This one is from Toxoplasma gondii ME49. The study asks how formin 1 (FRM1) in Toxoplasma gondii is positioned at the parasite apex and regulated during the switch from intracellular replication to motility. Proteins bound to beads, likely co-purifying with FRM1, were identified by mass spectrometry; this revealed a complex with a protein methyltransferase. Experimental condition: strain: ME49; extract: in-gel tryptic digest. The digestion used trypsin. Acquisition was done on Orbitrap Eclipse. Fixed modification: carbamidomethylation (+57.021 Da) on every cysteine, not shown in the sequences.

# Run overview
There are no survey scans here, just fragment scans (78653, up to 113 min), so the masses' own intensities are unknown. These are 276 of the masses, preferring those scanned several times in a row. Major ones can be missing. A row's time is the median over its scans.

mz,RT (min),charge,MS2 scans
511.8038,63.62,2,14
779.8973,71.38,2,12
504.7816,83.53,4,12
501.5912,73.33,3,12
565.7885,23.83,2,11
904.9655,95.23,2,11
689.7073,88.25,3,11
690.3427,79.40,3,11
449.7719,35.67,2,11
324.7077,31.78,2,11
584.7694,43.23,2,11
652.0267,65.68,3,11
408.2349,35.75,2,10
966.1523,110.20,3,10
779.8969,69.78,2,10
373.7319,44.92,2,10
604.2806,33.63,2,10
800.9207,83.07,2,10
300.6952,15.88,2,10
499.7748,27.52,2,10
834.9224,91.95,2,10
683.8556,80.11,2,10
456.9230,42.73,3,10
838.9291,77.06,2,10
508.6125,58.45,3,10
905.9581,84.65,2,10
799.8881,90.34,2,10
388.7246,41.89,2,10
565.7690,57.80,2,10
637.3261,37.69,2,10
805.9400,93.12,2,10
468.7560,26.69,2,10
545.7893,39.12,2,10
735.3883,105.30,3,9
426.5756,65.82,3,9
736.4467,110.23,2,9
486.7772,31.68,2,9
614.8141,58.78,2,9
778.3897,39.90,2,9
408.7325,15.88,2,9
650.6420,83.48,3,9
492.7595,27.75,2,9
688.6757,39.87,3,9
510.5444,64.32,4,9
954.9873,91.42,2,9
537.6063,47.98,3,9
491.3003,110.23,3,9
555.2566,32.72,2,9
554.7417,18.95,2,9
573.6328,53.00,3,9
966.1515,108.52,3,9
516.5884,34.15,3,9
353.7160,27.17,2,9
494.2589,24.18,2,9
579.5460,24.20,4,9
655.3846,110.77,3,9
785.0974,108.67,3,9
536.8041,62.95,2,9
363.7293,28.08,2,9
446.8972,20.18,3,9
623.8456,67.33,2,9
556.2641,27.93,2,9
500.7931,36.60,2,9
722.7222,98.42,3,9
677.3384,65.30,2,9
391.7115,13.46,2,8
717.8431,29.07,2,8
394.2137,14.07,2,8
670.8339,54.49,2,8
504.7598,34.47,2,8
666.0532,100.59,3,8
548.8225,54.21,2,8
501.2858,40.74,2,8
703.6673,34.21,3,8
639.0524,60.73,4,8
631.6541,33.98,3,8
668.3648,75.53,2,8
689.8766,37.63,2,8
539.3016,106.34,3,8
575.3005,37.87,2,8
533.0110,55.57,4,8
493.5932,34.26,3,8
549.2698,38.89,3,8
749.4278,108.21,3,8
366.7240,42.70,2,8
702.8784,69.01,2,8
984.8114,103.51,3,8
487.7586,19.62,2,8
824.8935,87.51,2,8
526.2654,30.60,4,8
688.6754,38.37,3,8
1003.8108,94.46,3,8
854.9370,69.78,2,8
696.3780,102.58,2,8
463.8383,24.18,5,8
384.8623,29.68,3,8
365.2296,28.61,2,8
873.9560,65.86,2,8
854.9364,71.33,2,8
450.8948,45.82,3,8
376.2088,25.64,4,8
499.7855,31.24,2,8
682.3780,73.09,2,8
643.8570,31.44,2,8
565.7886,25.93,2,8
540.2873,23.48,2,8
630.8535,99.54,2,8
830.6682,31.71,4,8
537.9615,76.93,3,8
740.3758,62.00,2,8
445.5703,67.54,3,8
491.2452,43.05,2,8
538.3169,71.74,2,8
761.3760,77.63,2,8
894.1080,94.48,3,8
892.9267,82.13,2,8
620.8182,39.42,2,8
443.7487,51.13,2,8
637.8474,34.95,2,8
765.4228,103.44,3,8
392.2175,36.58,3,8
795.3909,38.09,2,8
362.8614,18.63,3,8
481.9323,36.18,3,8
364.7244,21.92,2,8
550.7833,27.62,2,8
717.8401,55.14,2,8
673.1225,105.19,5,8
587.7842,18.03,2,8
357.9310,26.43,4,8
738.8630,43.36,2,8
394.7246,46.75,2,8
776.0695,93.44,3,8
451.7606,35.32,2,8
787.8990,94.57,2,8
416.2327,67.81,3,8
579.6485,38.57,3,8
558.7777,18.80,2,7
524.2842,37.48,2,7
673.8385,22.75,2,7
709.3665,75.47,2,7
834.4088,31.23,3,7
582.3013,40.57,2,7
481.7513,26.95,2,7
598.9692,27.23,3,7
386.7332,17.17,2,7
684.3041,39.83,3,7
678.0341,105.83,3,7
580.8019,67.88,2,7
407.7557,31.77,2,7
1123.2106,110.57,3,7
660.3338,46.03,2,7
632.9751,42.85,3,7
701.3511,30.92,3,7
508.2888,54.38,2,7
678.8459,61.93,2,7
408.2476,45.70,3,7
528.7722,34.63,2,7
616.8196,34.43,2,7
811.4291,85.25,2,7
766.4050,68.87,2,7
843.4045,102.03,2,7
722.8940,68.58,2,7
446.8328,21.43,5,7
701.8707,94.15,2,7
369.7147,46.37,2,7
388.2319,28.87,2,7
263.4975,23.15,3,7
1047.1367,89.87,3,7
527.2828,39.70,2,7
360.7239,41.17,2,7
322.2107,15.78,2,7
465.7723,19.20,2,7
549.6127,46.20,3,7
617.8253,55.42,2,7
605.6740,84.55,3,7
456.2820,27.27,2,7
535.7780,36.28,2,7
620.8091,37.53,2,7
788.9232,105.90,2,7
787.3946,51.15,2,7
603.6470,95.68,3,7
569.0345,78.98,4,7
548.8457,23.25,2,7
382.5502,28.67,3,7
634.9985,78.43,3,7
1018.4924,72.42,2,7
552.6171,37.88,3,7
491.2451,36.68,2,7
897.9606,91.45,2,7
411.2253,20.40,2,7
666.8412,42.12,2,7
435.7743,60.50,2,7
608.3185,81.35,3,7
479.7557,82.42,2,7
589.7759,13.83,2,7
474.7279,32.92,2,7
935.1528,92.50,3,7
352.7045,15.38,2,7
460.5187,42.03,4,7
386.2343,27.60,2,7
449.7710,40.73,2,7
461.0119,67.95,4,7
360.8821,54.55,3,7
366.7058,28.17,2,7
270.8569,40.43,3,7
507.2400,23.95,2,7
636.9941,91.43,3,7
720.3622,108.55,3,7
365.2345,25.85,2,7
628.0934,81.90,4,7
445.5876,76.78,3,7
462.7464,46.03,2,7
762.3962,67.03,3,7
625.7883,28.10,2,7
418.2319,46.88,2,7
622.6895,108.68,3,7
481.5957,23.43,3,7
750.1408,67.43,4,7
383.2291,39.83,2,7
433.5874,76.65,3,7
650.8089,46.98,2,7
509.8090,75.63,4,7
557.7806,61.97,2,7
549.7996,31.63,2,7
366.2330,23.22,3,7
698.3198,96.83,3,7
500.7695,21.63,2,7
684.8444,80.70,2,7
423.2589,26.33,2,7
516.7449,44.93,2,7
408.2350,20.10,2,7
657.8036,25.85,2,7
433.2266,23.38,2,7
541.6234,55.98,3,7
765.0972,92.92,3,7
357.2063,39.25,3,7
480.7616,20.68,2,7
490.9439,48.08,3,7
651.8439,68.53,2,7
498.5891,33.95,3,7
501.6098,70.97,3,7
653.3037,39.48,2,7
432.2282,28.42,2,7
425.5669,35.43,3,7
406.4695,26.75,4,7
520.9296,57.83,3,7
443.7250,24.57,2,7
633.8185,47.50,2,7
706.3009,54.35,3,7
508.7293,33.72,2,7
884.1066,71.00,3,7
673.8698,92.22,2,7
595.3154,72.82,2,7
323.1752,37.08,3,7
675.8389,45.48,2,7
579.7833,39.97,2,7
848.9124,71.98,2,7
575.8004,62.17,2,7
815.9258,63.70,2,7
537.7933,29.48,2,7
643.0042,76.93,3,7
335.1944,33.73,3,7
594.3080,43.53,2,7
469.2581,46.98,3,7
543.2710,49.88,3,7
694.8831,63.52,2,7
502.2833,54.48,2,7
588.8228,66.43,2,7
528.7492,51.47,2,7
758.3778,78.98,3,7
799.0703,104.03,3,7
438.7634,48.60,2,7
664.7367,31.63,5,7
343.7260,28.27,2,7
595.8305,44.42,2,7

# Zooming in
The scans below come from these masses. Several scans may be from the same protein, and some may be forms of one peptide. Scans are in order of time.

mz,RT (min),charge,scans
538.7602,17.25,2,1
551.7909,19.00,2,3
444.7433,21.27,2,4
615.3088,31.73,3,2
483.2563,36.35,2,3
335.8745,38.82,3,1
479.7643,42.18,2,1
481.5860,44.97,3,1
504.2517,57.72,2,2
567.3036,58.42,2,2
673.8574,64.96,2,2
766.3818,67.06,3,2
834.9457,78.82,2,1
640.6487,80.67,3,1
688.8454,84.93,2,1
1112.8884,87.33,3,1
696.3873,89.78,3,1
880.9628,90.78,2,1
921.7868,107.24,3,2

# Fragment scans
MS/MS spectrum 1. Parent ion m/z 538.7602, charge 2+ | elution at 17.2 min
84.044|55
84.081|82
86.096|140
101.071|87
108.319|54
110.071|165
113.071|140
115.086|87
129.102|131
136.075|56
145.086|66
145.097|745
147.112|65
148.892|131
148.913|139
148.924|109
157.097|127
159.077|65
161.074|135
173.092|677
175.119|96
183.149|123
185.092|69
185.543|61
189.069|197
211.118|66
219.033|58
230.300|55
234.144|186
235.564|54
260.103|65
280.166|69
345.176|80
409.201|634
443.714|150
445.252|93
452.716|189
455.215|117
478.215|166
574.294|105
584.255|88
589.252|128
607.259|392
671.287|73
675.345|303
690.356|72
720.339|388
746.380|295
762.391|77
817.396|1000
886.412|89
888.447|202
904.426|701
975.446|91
Potential peptides:
1. TASPLEDESK (confidence 0.99)
Annotated peaks: 84.044 -> Imm-E-H2O | 84.081 -> Imm-K-NH3 | 86.096 -> Imm-L/I | 129.102 -> y1-H2O | 145.097 -> a2 | 147.112 -> y1 | 157.097 -> internal-SP-CO | 159.077 -> internal-AS | 173.092 -> b2 | 185.092 -> internal-SP | 234.144 -> y2 | 345.176 -> y3-H2O | 409.201 -> y7++ | 443.714 -> y8-H2O++ | 452.716 -> y8++ | 455.215 -> internal-PLED | 478.215 -> y4 | 584.255 -> internal-PLEDE | 589.252 -> y5-H2O | 607.259 -> y5 | 671.287 -> internal-PLEDES | 720.339 -> y6 | 817.396 -> y7 | 886.412 -> y8-H2O | 904.426 -> y8

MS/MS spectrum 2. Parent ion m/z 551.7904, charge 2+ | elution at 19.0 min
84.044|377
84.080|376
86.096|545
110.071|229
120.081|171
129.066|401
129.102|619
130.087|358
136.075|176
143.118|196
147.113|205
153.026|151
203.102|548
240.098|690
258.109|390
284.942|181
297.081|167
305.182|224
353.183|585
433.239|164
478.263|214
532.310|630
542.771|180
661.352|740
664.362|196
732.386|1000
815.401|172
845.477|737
Potential peptides:
1. EQLAEVQASK (confidence 0.99)
Annotated peaks: 84.044 -> Imm-E-H2O | 84.080 -> Imm-K-NH3 | 86.096 -> Imm-L/I | 129.102 -> y1-H2O | 130.087 -> y1-NH3 | 147.113 -> y1 | 240.098 -> b2-H2O | 258.109 -> b2 | 305.182 -> y3 | 353.183 -> b3-H2O | 433.239 -> y4 | 478.263 -> y9-H2O++ | 532.310 -> y5 | 661.352 -> y6 | 732.386 -> y7 | 845.477 -> y8

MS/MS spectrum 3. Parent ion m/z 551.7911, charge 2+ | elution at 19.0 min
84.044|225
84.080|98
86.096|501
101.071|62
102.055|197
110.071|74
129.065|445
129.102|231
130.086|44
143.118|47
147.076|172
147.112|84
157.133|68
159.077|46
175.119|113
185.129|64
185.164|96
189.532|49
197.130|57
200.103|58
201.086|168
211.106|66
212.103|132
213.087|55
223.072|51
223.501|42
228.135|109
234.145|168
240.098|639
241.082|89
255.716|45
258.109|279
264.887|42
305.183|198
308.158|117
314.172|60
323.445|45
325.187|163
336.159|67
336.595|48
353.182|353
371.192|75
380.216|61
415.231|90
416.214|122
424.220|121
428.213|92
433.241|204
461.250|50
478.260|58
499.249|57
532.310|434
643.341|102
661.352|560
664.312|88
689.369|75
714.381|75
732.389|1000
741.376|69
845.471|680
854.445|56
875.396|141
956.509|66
Same precursor as scan 2 and at about the same time. Shared peaks include scan 2's b2, y1, y3, y4, y5, y6, y7 and y8.
Potential peptides:
1. EQLAEVQASK (confidence 0.99)
Annotated peaks: 84.044 -> Imm-E-H2O | 84.080 -> Imm-K-NH3 | 86.096 -> Imm-L/I | 101.071 -> Imm-Q | 102.055 -> a1 | 129.102 -> y1-H2O | 130.086 -> y1-NH3 | 147.112 -> y1 | 157.133 -> internal-LA-CO | 159.077 -> internal-AS | 185.129 -> internal-LA | 200.103 -> internal-QA | 201.086 -> internal-AE | 228.135 -> internal-VQ | 234.145 -> y2 | 240.098 -> b2-H2O | 241.082 -> b2-NH3 | 258.109 -> b2 | 305.183 -> y3 | 314.172 -> internal-LAE | 353.182 -> b3-H2O | 371.192 -> b3 | 415.231 -> y4-H2O | 416.214 -> y4-NH3 | 424.220 -> b4-H2O | 428.213 -> internal-AEVQ | 433.241 -> y4 | 478.260 -> y9-H2O++ | 532.310 -> y5 | 643.341 -> y6-H2O | 661.352 -> y6 | 714.381 -> y7-H2O | 732.389 -> y7 | 845.471 -> y8 | 956.509 -> y9-NH3

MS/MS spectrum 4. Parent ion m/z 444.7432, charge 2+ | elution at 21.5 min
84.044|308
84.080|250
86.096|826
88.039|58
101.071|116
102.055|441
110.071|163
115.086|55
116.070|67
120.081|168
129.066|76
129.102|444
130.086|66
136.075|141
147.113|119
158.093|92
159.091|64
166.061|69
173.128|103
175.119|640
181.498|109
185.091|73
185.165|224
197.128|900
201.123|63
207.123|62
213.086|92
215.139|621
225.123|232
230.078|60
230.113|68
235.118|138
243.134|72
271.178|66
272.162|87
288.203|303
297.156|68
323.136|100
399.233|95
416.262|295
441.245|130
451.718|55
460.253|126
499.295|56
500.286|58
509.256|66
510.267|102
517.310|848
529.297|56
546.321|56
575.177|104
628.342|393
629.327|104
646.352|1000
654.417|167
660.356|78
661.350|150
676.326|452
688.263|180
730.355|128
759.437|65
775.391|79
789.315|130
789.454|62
Potential peptides:
1. ELETQIR (confidence 0.50)
2. ELETQLR (confidence 0.50)
Mass alone cannot separate the I and L versions.
Annotated peaks (first sequence): 84.044 -> Imm-E-H2O | 86.096 -> Imm-L/I | 101.071 -> Imm-Q | 102.055 -> a1 | 158.093 -> y1-NH3 | 175.119 -> y1 | 215.139 -> a2 | 225.123 -> b2-H2O | 230.113 -> internal-TQ | 243.134 -> b2 | 271.178 -> y2-NH3 | 288.203 -> y2 | 399.233 -> y3-NH3 | 416.262 -> y3 | 499.295 -> y4-H2O | 500.286 -> y4-NH3 | 517.310 -> y4 | 628.342 -> y5-H2O | 629.327 -> y5-NH3 | 646.352 -> y5 | 759.437 -> y6

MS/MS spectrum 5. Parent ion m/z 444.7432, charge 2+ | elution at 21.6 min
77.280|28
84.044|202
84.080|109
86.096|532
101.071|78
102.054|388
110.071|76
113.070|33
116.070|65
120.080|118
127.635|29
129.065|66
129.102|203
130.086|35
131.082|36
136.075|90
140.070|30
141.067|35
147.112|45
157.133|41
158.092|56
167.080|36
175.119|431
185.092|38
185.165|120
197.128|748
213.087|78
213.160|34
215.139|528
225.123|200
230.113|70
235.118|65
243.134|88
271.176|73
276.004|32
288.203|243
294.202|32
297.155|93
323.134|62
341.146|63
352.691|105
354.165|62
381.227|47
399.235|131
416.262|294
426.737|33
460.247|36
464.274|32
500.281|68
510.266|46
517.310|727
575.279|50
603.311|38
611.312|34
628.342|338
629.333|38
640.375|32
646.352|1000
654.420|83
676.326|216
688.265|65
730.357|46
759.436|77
Potential peptides:
1. ELETQIR (confidence 0.50)
2. ELETQLR (confidence 0.50)
Mass alone cannot separate the I and L versions.
Annotated peaks (first sequence): 84.044 -> Imm-E-H2O | 86.096 -> Imm-L/I | 101.071 -> Imm-Q | 102.054 -> a1 | 158.092 -> y1-NH3 | 175.119 -> y1 | 215.139 -> a2 | 225.123 -> b2-H2O | 230.113 -> internal-TQ | 243.134 -> b2 | 271.176 -> y2-NH3 | 288.203 -> y2 | 354.165 -> b3-H2O | 399.235 -> y3-NH3 | 416.262 -> y3 | 500.281 -> y4-NH3 | 517.310 -> y4 | 628.342 -> y5-H2O | 646.352 -> y5 | 759.436 -> y6

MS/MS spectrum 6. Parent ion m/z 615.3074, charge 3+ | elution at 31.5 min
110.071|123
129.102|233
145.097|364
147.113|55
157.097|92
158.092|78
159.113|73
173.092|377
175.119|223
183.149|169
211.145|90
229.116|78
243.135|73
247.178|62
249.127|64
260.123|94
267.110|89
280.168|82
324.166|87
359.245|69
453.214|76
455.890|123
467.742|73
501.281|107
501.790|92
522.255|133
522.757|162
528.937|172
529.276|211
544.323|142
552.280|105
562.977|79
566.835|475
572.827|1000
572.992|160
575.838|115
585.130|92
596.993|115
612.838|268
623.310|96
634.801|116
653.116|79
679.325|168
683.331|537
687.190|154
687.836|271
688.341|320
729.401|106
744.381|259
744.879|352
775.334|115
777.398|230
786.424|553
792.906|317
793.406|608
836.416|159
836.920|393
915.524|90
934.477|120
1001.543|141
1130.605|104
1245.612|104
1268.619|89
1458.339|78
Compared with scan 1, the neutral mass is about 767.39 Da heavier. The peaks in common include scan 1's b2. Moved by the same mass, divided by the ion's charge: scan 1's y2 to 1001.543 (y10 here), y4 to 1245.612 (y12 here), y7++ to 792.906 (y15++ here), y8++ to 836.416 (y16++ here).
Potential peptides:
1. TASPLEDESKGGQANALR (confidence 0.99)
Annotated peaks: 145.097 -> a2 | 158.092 -> y1-NH3 | 173.092 -> b2 | 175.119 -> y1 | 260.123 -> b3 | 359.245 -> y3 | 501.281 -> y10++ | 528.937 -> y15+++ | 529.276 -> y15+++ isotope | 544.323 -> y5 | 623.310 -> y12++ | 679.325 -> y13-NH3++ | 687.836 -> y13++ | 688.341 -> y13++ isotope | 729.401 -> y7 | 744.381 -> y14++ | 744.879 -> y14++ isotope | 786.424 -> y8 | 792.906 -> y15++ | 836.416 -> y16++ | 1001.543 -> y10 | 1130.605 -> y11 | 1245.612 -> y12

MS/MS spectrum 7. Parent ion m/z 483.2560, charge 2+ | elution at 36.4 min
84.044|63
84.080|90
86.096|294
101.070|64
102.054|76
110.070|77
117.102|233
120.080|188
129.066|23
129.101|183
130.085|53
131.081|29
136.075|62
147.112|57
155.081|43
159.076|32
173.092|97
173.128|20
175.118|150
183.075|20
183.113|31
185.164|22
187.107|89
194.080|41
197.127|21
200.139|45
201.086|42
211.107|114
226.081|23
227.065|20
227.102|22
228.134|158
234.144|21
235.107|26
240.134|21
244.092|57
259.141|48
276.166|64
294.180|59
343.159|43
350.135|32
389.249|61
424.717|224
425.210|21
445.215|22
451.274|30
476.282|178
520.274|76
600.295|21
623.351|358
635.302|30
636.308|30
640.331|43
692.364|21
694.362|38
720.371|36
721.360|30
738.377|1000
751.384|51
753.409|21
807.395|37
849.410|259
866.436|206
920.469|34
Potential peptides:
1. VQDFSITR (confidence 0.99)
Annotated peaks: 84.044 -> Imm-Q-NH3 | 86.096 -> Imm-L/I | 101.070 -> Imm-Q | 120.080 -> Imm-F | 175.118 -> y1 | 200.139 -> a2 | 211.107 -> b2-NH3 | 228.134 -> b2 | 235.107 -> internal-FS | 244.092 -> internal-QD | 259.141 -> y2-NH3 | 276.166 -> y2 | 343.159 -> b3 | 350.135 -> internal-DFS | 389.249 -> y3 | 424.717 -> y7-H2O++ | 425.210 -> y7-NH3++ | 476.282 -> y4 | 623.351 -> y5 | 720.371 -> y6-H2O | 738.377 -> y6 | 849.410 -> y7-NH3 | 866.436 -> y7

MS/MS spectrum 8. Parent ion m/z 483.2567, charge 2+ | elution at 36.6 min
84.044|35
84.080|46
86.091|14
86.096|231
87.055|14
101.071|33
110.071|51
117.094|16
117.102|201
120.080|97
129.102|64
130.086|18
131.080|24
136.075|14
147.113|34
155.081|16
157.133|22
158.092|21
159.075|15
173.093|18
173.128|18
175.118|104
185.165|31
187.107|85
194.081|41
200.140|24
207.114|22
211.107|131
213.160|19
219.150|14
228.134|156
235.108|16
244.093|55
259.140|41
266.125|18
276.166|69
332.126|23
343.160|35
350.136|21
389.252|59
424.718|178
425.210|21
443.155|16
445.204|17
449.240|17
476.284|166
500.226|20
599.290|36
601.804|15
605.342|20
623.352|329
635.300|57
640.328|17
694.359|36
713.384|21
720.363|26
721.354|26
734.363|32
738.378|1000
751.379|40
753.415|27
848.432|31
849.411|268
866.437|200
The same precursor as scan 7 and at about the same time. Recurring here: that scan's b3, y1, y2, y3, y4, y5, y6 and y7.
Potential peptides:
1. VQDFSITR (confidence 0.99)
Annotated peaks: 84.044 -> Imm-Q-NH3 | 86.096 -> Imm-L/I | 101.071 -> Imm-Q | 120.080 -> Imm-F | 158.092 -> y1-NH3 | 175.118 -> y1 | 200.140 -> a2 | 207.114 -> internal-FS-CO | 211.107 -> b2-NH3 | 228.134 -> b2 | 235.108 -> internal-FS | 244.093 -> internal-QD | 259.140 -> y2-NH3 | 276.166 -> y2 | 332.126 -> internal-DFS-H2O | 343.160 -> b3 | 350.136 -> internal-DFS | 389.252 -> y3 | 424.718 -> y7-H2O++ | 425.210 -> y7-NH3++ | 449.240 -> internal-FSIT | 476.284 -> y4 | 605.342 -> y5-H2O | 623.352 -> y5 | 720.363 -> y6-H2O | 721.354 -> y6-NH3 | 738.378 -> y6 | 848.432 -> y7-H2O | 849.411 -> y7-NH3 | 866.437 -> y7

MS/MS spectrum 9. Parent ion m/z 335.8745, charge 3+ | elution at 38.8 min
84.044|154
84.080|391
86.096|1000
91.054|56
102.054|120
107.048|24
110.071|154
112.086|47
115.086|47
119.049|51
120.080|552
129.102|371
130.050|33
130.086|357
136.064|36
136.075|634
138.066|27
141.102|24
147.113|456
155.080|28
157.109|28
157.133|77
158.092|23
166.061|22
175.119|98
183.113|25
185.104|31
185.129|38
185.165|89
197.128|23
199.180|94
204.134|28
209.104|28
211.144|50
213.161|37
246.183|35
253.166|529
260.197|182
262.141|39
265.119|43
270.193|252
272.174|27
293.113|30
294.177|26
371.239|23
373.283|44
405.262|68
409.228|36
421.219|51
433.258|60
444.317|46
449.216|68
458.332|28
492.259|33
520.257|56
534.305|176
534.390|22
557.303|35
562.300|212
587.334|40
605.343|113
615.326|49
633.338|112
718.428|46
Potential peptides:
1. LRYEALIK (confidence 0.99)
Annotated peaks: 84.044 -> Imm-E-H2O | 84.080 -> Imm-K-NH3 | 86.096 -> Imm-L/I | 102.054 -> Imm-E | 112.086 -> Imm-R-NH3 | 129.102 -> y1-H2O | 130.086 -> y1-NH3 | 136.075 -> Imm-Y | 147.113 -> y1 | 157.133 -> internal-AL-CO | 185.129 -> internal-AL | 253.166 -> b2-NH3 | 260.197 -> y2 | 265.119 -> internal-YE-CO | 270.193 -> b2 | 293.113 -> internal-YE | 373.283 -> y3 | 405.262 -> a3 | 433.258 -> b3 | 444.317 -> y4 | 449.216 -> internal-RYE | 534.305 -> a4 | 562.300 -> b4 | 605.343 -> a5 | 615.326 -> b5-H2O | 633.338 -> b5

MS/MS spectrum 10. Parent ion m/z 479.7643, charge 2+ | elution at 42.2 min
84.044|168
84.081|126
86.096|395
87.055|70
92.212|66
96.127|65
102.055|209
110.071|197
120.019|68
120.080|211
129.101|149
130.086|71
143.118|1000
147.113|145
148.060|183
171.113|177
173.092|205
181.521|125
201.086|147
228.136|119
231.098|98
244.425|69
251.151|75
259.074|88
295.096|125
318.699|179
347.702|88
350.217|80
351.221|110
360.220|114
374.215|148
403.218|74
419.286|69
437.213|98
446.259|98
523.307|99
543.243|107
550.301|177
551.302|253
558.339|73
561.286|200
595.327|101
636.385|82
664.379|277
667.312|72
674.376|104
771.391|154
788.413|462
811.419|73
Potential peptides:
1. GINLDEAVK (confidence 0.99)
Annotated peaks: 84.044 -> Imm-E-H2O | 84.081 -> Imm-K-NH3 | 86.096 -> Imm-L/I | 87.055 -> Imm-N | 102.055 -> Imm-E | 129.101 -> y1-H2O | 130.086 -> y1-NH3 | 143.118 -> a2 | 147.113 -> y1 | 171.113 -> b2 | 446.259 -> y4 | 561.286 -> y5 | 674.376 -> y6 | 771.391 -> y7-NH3 | 788.413 -> y7

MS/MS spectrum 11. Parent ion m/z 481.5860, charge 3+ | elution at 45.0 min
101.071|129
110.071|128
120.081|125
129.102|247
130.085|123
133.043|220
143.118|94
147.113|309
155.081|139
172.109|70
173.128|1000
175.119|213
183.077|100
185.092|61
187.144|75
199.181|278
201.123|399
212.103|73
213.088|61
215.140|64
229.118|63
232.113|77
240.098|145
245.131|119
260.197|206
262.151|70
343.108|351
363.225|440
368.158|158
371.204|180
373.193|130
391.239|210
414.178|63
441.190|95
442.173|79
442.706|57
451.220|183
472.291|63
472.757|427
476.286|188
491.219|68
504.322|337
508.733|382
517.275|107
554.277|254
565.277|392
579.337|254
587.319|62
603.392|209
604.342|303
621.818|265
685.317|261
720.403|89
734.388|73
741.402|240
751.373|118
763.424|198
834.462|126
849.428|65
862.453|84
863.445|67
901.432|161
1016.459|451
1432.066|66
Potential peptides:
1. SLLIDCHQTLSR (confidence 0.99)
Annotated peaks: 101.071 -> Imm-Q | 110.071 -> Imm-H | 133.043 -> Imm-C(cam) | 173.128 -> a2 | 175.119 -> y1 | 201.123 -> b2 | 262.151 -> y2 | 371.204 -> y6++ | 442.706 -> y7-NH3++ | 451.220 -> y7++ | 476.286 -> y4 | 508.733 -> y8++ | 565.277 -> y9++ | 587.319 -> y5-NH3 | 604.342 -> y5 | 621.818 -> y10++ | 741.402 -> y6 | 901.432 -> y7 | 1016.459 -> y8

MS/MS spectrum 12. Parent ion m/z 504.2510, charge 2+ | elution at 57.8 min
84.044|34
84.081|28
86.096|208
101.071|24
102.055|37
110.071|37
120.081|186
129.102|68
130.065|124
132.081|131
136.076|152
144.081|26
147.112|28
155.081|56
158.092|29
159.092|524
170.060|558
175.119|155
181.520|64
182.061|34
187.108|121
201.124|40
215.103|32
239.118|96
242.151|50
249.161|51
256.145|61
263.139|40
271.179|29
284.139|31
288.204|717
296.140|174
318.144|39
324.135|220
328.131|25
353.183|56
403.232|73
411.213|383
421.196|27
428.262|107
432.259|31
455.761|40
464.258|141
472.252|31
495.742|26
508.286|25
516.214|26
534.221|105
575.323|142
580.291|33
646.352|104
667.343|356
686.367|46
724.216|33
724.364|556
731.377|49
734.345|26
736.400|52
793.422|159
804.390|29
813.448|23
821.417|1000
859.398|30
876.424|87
Potential peptides:
1. WPGYTDLR (confidence 0.99)
Annotated peaks: 86.096 -> Imm-L/I | 136.076 -> Imm-Y | 155.081 -> internal-PG | 158.092 -> y1-NH3 | 159.092 -> Imm-W | 175.119 -> y1 | 256.145 -> a2 | 271.179 -> y2-NH3 | 284.139 -> b2 | 288.204 -> y2 | 318.144 -> internal-PGY | 403.232 -> y3 | 411.213 -> y7++ | 495.742 -> prec-NH3++ | 534.221 -> internal-PGYTD | 667.343 -> y5 | 724.364 -> y6 | 804.390 -> y7-NH3 | 821.417 -> y7

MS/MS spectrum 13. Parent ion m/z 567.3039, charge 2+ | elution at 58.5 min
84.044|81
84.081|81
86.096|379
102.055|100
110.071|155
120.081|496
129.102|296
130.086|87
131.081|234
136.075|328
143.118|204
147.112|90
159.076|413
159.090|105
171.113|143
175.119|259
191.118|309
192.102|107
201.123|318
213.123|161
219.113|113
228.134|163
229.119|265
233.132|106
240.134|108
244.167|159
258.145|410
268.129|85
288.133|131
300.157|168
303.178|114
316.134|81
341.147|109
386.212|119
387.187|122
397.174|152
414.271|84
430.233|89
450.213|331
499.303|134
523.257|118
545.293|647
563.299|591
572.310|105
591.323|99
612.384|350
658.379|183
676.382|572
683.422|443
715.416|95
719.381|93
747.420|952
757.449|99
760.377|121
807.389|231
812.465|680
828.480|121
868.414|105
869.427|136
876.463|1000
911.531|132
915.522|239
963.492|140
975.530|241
Potential peptides:
1. SAVEALLM(+15.99)QR (confidence 0.99)
Annotated peaks: 84.044 -> Imm-E-H2O | 86.096 -> Imm-L/I | 102.055 -> Imm-E | 131.081 -> a2 | 159.076 -> b2 | 175.119 -> y1 | 240.134 -> b3-H2O | 258.145 -> b3 | 300.157 -> internal-AVE | 303.178 -> y2 | 386.212 -> y3-CH4SO | 387.187 -> b4 | 450.213 -> y3 | 563.299 -> y4 | 612.384 -> y5-CH4SO | 676.382 -> y5 | 683.422 -> y6-CH4SO | 747.420 -> y6 | 812.465 -> y7-CH4SO | 876.463 -> y7 | 911.531 -> y8-CH4SO | 975.530 -> y8

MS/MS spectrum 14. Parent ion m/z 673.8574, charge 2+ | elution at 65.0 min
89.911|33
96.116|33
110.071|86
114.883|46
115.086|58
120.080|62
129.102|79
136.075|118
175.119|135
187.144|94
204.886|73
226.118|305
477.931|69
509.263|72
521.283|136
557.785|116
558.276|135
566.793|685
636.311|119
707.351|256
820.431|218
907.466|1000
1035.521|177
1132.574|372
Potential peptides:
1. LTPQSLADFQAR (confidence 0.99)
Annotated peaks: 120.080 -> Imm-F | 175.119 -> y1 | 187.144 -> a2 | 226.118 -> internal-PQ | 521.283 -> y4 | 557.785 -> y10-H2O++ | 558.276 -> y10-NH3++ | 566.793 -> y10++ | 636.311 -> y5 | 707.351 -> y6 | 820.431 -> y7 | 907.466 -> y8 | 1035.521 -> y9 | 1132.574 -> y10

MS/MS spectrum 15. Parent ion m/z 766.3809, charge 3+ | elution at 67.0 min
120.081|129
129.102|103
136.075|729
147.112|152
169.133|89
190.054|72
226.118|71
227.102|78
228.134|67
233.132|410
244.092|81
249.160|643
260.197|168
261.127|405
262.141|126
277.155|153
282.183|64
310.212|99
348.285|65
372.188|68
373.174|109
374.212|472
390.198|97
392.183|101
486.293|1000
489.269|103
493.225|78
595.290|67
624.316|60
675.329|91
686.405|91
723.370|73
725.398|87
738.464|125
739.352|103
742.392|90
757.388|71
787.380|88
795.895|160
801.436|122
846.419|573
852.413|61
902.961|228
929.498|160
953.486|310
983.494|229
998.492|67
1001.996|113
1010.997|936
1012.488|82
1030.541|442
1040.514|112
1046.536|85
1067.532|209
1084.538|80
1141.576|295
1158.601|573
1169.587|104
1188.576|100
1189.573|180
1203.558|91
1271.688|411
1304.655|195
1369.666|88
Potential peptides:
1. YLDTLTIQRPEDEAYVQDK (confidence 0.99)
Annotated peaks: 129.102 -> y1-H2O | 136.075 -> Imm-Y | 147.112 -> y1 | 227.102 -> internal-PE | 228.134 -> internal-VQ | 244.092 -> internal-QD | 249.160 -> a2 | 262.141 -> y2 | 277.155 -> b2 | 372.188 -> y3-H2O | 373.174 -> y3-NH3 | 390.198 -> y3 | 392.183 -> b3 | 489.269 -> y4 | 675.329 -> y11++ | 723.370 -> y6 | 739.352 -> y12++ | 787.380 -> y13-NH3++ | 795.895 -> y13++ | 846.419 -> y14++ | 852.413 -> y7 | 902.961 -> y15++ | 953.486 -> y16++ | 1001.996 -> y17-H2O++ | 1010.997 -> y17++ | 1067.532 -> y18++
Probable co-eluting peptide: M(+15.99)LIQTQDSIPEIK [z=2] - 260.197 -> y2 | 261.127 -> b2 | 374.212 -> b3 | 486.293 -> y4 | 801.436 -> y7 | 929.498 -> y8 | 1030.541 -> y9 | 1158.601 -> y10 | 1271.688 -> y11

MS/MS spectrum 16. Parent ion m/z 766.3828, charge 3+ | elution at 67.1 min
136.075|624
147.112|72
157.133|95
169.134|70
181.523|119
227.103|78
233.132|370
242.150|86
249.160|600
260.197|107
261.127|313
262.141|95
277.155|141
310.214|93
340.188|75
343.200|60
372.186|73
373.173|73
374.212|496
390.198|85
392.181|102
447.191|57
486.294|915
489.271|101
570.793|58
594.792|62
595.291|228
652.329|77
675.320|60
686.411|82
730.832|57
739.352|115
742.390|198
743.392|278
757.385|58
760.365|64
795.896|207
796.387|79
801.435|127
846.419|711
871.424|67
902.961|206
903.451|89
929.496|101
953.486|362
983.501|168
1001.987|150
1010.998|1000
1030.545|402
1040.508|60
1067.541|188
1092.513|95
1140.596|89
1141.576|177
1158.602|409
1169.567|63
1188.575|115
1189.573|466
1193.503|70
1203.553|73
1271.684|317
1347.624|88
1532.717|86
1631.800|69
The same precursor as scan 15 and at about the same time. Shared peaks include that scan's y11++, y12++, y13++, y14++, y15++, y16++, y17++ and y18++.
Potential peptides:
1. YLDTLTIQRPEDEAYVQDK (confidence 0.99)
Annotated peaks: 136.075 -> Imm-Y | 147.112 -> y1 | 227.103 -> internal-PE | 242.150 -> internal-IQ | 249.160 -> a2 | 262.141 -> y2 | 277.155 -> b2 | 343.200 -> internal-TIQ | 372.186 -> y3-H2O | 373.173 -> y3-NH3 | 390.198 -> y3 | 392.181 -> b3 | 489.271 -> y4 | 652.329 -> y5 | 675.320 -> y11++ | 730.832 -> y12-NH3++ | 739.352 -> y12++ | 795.896 -> y13++ | 846.419 -> y14++ | 902.961 -> y15++ | 953.486 -> y16++ | 1001.987 -> y17-H2O++ | 1010.998 -> y17++ | 1067.541 -> y18++
Probable co-eluting peptide: M(+15.99)LIQTQDSIPEIK [z=2] - 260.197 -> y2 | 261.127 -> b2 | 374.212 -> b3 | 486.294 -> y4 | 686.411 -> y6 | 801.435 -> y7 | 929.496 -> y8 | 1030.545 -> y9 | 1158.602 -> y10 | 1271.684 -> y11

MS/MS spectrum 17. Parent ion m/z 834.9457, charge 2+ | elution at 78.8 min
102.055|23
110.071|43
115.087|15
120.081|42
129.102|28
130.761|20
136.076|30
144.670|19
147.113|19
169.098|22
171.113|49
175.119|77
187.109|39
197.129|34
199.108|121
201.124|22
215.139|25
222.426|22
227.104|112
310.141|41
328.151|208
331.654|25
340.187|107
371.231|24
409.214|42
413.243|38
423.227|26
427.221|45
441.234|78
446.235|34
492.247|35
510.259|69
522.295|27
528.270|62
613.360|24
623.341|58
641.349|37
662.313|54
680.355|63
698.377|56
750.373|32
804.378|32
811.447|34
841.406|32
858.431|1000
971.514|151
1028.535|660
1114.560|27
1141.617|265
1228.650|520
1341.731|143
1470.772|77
Potential peptides:
1. TPELSLGIPVSEEAAR (confidence 0.99)
Annotated peaks: 102.055 -> Imm-E | 169.098 -> internal-VS-H2O | 171.113 -> a2 | 175.119 -> y1 | 187.109 -> internal-VS | 197.129 -> internal-PV | 199.108 -> b2 | 201.124 -> internal-LS | 227.104 -> internal-PE | 310.141 -> b3-H2O | 328.151 -> b3 | 340.187 -> internal-PEL | 371.231 -> internal-LSLG | 423.227 -> b4-H2O | 427.221 -> internal-PELS | 441.234 -> b4 | 446.235 -> y4 | 510.259 -> b5-H2O | 528.270 -> b5 | 623.341 -> b6-H2O | 641.349 -> b6 | 662.313 -> y6 | 680.355 -> b7-H2O | 698.377 -> b7 | 811.447 -> b8 | 841.406 -> y8-NH3 | 858.431 -> y8 | 971.514 -> y9 | 1028.535 -> y10 | 1141.617 -> y11 | 1228.650 -> y12 | 1341.731 -> y13 | 1470.772 -> y14

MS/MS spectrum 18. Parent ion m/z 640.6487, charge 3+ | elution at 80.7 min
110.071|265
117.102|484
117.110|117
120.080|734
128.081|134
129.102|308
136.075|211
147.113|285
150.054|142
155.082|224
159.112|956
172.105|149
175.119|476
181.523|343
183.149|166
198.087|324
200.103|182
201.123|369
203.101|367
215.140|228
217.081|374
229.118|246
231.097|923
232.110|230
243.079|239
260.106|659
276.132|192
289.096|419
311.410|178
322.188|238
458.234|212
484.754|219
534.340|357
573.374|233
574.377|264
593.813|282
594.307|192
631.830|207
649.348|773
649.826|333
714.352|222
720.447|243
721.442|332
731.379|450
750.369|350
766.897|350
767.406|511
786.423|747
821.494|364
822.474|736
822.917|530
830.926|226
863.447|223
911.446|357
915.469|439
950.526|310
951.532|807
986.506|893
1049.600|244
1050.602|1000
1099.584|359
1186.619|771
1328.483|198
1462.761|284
Potential peptides:
1. VCQAFQSLAEHDLVFR (confidence 0.90)
Annotated peaks: 110.071 -> Imm-H | 120.080 -> Imm-F | 175.119 -> y1 | 232.110 -> a2 | 260.106 -> b2 | 322.188 -> y2 | 458.234 -> y7++ | 484.754 -> y8-H2O++ | 534.340 -> y4 | 593.813 -> y10++ | 731.379 -> y12++ | 766.897 -> y13++ | 786.423 -> y6 | 830.926 -> y14++ | 915.469 -> y7 | 986.506 -> y8 | 1099.584 -> y9 | 1186.619 -> y10

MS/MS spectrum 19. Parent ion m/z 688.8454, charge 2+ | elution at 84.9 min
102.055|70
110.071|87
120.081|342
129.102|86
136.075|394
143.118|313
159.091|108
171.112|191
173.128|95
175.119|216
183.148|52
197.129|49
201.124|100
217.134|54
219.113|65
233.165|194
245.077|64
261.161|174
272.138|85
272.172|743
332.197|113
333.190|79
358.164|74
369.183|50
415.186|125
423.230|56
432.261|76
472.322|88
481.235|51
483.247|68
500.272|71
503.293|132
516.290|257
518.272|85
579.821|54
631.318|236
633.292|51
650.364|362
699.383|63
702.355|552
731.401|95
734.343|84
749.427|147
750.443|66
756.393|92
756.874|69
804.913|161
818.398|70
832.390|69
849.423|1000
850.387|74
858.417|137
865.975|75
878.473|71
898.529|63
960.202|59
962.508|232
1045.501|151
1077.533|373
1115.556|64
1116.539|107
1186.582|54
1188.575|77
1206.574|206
Potential peptides:
1. GLEDLFADNINR (confidence 0.99)
Annotated peaks: 102.055 -> Imm-E | 120.081 -> Imm-F | 143.118 -> a2 | 171.112 -> b2 | 175.119 -> y1 | 219.113 -> internal-FA | 233.165 -> internal-LF-CO | 245.077 -> internal-ED | 261.161 -> internal-LF | 272.138 -> y2-NH3 | 332.197 -> internal-LFA | 358.164 -> internal-LED | 415.186 -> b4 | 516.290 -> y4 | 631.318 -> y5 | 702.355 -> y6 | 832.390 -> y7-NH3 | 849.423 -> y7 | 962.508 -> y8 | 1077.533 -> y9 | 1188.575 -> y10-H2O | 1206.574 -> y10

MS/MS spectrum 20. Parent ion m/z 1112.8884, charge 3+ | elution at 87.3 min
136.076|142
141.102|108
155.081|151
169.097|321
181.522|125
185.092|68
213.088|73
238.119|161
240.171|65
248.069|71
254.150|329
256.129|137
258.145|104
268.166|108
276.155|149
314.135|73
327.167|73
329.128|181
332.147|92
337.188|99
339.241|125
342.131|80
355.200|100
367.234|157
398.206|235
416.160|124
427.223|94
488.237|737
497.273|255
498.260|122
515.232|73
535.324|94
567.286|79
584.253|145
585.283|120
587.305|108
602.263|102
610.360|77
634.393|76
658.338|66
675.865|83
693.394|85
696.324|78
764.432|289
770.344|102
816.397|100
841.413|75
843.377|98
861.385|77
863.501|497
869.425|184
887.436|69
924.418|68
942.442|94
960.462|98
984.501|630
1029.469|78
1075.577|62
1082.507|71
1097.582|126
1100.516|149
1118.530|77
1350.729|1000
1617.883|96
Potential peptides:
1. ETTLASEEVSAPASVSCPAVPGVLPASAAVPDEK (confidence 0.90)
Annotated peaks: 141.102 -> internal-AP-CO | 155.081 -> internal-PG | 169.097 -> internal-AP | 213.088 -> b2-H2O | 238.119 -> internal-SAP-H2O | 248.069 -> internal-SC | 254.150 -> internal-VPG | 256.129 -> internal-SAP | 258.145 -> y2-H2O | 268.166 -> internal-PAV | 276.155 -> y2 | 314.135 -> b3-H2O | 327.167 -> internal-SAPA | 329.128 -> internal-CPA | 332.147 -> b3 | 342.131 -> internal-PDE | 355.200 -> internal-VSAP | 367.234 -> internal-PGVL | 398.206 -> internal-PASAA | 416.160 -> internal-SCPA | 427.223 -> b4-H2O | 488.237 -> y4 | 497.273 -> internal-PASAAV | 498.260 -> b5-H2O | 535.324 -> internal-PGVLPA | 585.283 -> b6-H2O | 587.305 -> y5 | 602.263 -> internal-PASVSC | 658.338 -> y6 | 675.865 -> y14++ | 816.397 -> y8 | 843.377 -> b8-H2O | 861.385 -> b8 | 869.425 -> y9-H2O | 887.436 -> y9 | 942.442 -> b9-H2O | 960.462 -> b9 | 984.501 -> y10 | 1029.469 -> b10-H2O | 1097.582 -> y11 | 1100.516 -> b11-H2O | 1118.530 -> b11 | 1350.729 -> y14 | 1617.883 -> y17

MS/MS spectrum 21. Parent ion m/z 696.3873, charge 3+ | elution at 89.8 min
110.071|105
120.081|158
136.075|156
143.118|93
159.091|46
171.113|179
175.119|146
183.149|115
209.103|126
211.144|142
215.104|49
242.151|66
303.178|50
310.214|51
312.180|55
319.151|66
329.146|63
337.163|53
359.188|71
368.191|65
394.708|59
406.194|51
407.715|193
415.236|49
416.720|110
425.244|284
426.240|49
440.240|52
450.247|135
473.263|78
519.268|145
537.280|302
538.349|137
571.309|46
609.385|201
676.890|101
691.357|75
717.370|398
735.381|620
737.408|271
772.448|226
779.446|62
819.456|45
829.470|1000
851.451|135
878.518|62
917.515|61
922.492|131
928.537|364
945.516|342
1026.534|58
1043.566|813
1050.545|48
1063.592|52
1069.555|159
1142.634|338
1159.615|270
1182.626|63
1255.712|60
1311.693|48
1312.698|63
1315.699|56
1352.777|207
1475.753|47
Potential peptides:
1. HAQLSPTPLVDVGYALLHR (confidence 0.99)
Annotated peaks: 110.071 -> Imm-H | 136.075 -> Imm-Y | 175.119 -> y1 | 183.149 -> internal-PL-CO | 209.103 -> b2 | 211.144 -> internal-PL | 215.104 -> internal-VD | 310.214 -> internal-PLV | 312.180 -> y2 | 319.151 -> b3-H2O | 337.163 -> b3 | 359.188 -> b7-H2O++ | 368.191 -> b7++ | 407.715 -> b8-H2O++ | 415.236 -> y7++ | 416.720 -> b8++ | 450.247 -> b4 | 473.263 -> b9++ | 519.268 -> b5-H2O | 537.280 -> b5 | 538.349 -> y4 | 571.309 -> b11-H2O++ | 609.385 -> y5 | 676.890 -> y12++ | 717.370 -> b7-H2O | 735.381 -> b7 | 772.448 -> y6 | 819.456 -> y15++ | 829.470 -> y7 | 928.537 -> y8 | 945.516 -> b9 | 1026.534 -> y9-NH3 | 1043.566 -> y9 | 1142.634 -> y10 | 1159.615 -> b11 | 1255.712 -> y11 | 1315.699 -> b13 | 1352.777 -> y12
Probable co-eluting peptide: VAAEQLYELFANPSLHQR [z=3] - 171.113 -> b2 | 242.151 -> b3 | 303.178 -> y2 | 440.240 -> y3 | 737.408 -> y6 | 851.451 -> y7 | 922.492 -> y8 | 1069.555 -> y9

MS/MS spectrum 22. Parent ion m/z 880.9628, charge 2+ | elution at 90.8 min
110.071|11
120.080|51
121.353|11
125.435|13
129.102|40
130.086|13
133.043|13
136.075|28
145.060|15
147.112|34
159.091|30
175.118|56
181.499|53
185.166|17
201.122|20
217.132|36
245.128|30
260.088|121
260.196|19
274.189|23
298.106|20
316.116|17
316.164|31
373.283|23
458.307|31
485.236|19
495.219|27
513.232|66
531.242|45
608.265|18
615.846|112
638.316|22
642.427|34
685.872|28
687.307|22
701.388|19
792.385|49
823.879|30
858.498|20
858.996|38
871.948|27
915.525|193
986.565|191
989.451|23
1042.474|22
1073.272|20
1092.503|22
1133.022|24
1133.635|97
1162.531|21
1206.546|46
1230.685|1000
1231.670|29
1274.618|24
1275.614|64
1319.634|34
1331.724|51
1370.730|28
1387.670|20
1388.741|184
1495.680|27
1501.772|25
Potential peptides:
1. SGDLGTPFAGSEALALVR (confidence 0.99)
Annotated peaks: 120.080 -> Imm-F | 145.060 -> b2 | 175.118 -> y1 | 217.132 -> internal-PF-CO | 245.128 -> internal-PF | 260.088 -> b3 | 274.189 -> y2 | 316.164 -> internal-PFA | 458.307 -> y4 | 513.232 -> b6-H2O | 531.242 -> b6 | 615.846 -> y12++ | 642.427 -> y6 | 685.872 -> y14-H2O++ | 858.498 -> y8 | 871.948 -> prec-H2O++ | 915.525 -> y9 | 986.565 -> y10 | 1133.635 -> y11 | 1230.685 -> y12 | 1331.724 -> y13 | 1370.730 -> y14-H2O | 1388.741 -> y14

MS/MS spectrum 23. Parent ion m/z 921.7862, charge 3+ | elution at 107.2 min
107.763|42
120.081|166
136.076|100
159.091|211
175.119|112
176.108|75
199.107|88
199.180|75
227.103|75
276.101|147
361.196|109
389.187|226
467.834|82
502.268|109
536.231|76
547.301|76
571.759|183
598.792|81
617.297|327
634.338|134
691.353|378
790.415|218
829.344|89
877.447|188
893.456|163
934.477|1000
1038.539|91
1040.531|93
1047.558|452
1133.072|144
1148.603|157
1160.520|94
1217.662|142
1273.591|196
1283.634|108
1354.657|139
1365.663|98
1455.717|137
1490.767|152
Potential peptides:
1. M(+15.99)QLLDPCGGTALGDTGLLGSVGSSVWR (confidence 0.99)
Annotated peaks: 159.091 -> Imm-W | 175.119 -> y1 | 276.101 -> b2 | 361.196 -> y2 | 389.187 -> b3 | 502.268 -> b4 | 547.301 -> y4 | 617.297 -> b5 | 634.338 -> y5 | 691.353 -> y6 | 790.415 -> y7 | 877.447 -> y8 | 934.477 -> y9 | 1047.558 -> y10 | 1160.520 -> b11 | 1217.662 -> y12 | 1273.591 -> b12 | 1490.767 -> y15

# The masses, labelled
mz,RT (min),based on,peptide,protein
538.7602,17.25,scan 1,TASPLEDESK,Nucleoporin autopeptidase (A0A125YI50)
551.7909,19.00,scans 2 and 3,EQLAEVQASK,Nucleoporin autopeptidase (A0A125YI50)
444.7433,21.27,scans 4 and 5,ELETQIR (I or L uncertain),Nucleoporin autopeptidase (A0A125YI50)
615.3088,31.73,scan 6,TASPLEDESKGGQANALR,Nucleoporin autopeptidase (A0A125YI50)
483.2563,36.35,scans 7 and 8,VQDFSITR,Nucleoporin autopeptidase (A0A125YI50)
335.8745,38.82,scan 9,LRYEALIK,Phosphodiesterase (S8F656)
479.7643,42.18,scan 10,GINLDEAVK,Nucleoporin autopeptidase (A0A125YI50)
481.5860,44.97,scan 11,SLLIDCHQTLSR,Phosphodiesterase (S8F656)
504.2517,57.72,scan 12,WPGYTDLR,Nucleoporin autopeptidase (A0A125YI50)
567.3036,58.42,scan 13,SAVEALLM(+15.99)QR,Nucleoporin autopeptidase (A0A125YI50)
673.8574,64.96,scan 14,LTPQSLADFQAR,Phosphodiesterase (S8F656)
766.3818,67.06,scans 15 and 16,YLDTLTIQRPEDEAYVQDK,Nucleoporin autopeptidase (A0A125YI50)
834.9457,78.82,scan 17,TPELSLGIPVSEEAAR,Phosphodiesterase (S8F656)
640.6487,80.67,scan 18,VCQAFQSLAEHDLVFR,Phosphodiesterase (S8F656)
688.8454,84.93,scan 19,GLEDLFADNINR,Phosphodiesterase (S8F656)
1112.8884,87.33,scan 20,ETTLASEEVSAPASVSCPAVPGVLPASAAVPDEK,Nucleoporin autopeptidase (A0A125YI50)
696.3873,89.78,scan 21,HAQLSPTPLVDVGYALLHR,Phosphodiesterase (S8F656)
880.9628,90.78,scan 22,SGDLGTPFAGSEALALVR,Phosphodiesterase (S8F656)
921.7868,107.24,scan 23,M(+15.99)QLLDPCGGTALGDTGLLGSVGSSVWR,Nucleoporin autopeptidase (A0A125YI50)

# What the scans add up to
- Scans 1, 2, 3, 4, 5, 6, 7, 8, 10, 12, 13, 15, 16, 20 and 23: 11 peptides of Nucleoporin autopeptidase (TGME49_259640, A0A125YI50). These scans cover residues 806-832, 885-902, 923-932, 963-972, 998-1031, 1141-1148, 1156-1172, 1210-1228 and 1279-1285 of its 2894 residues.
- Scans 9, 11, 14, 17, 18, 19, 21 and 22: 8 peptides of Phosphodiesterase (TGME49_202540, S8F656). These scans cover residues 561-576, 677-688, 969-980, 1050-1067, 1240-1259, 1267-1282 and 1291-1309 of its 1670 residues.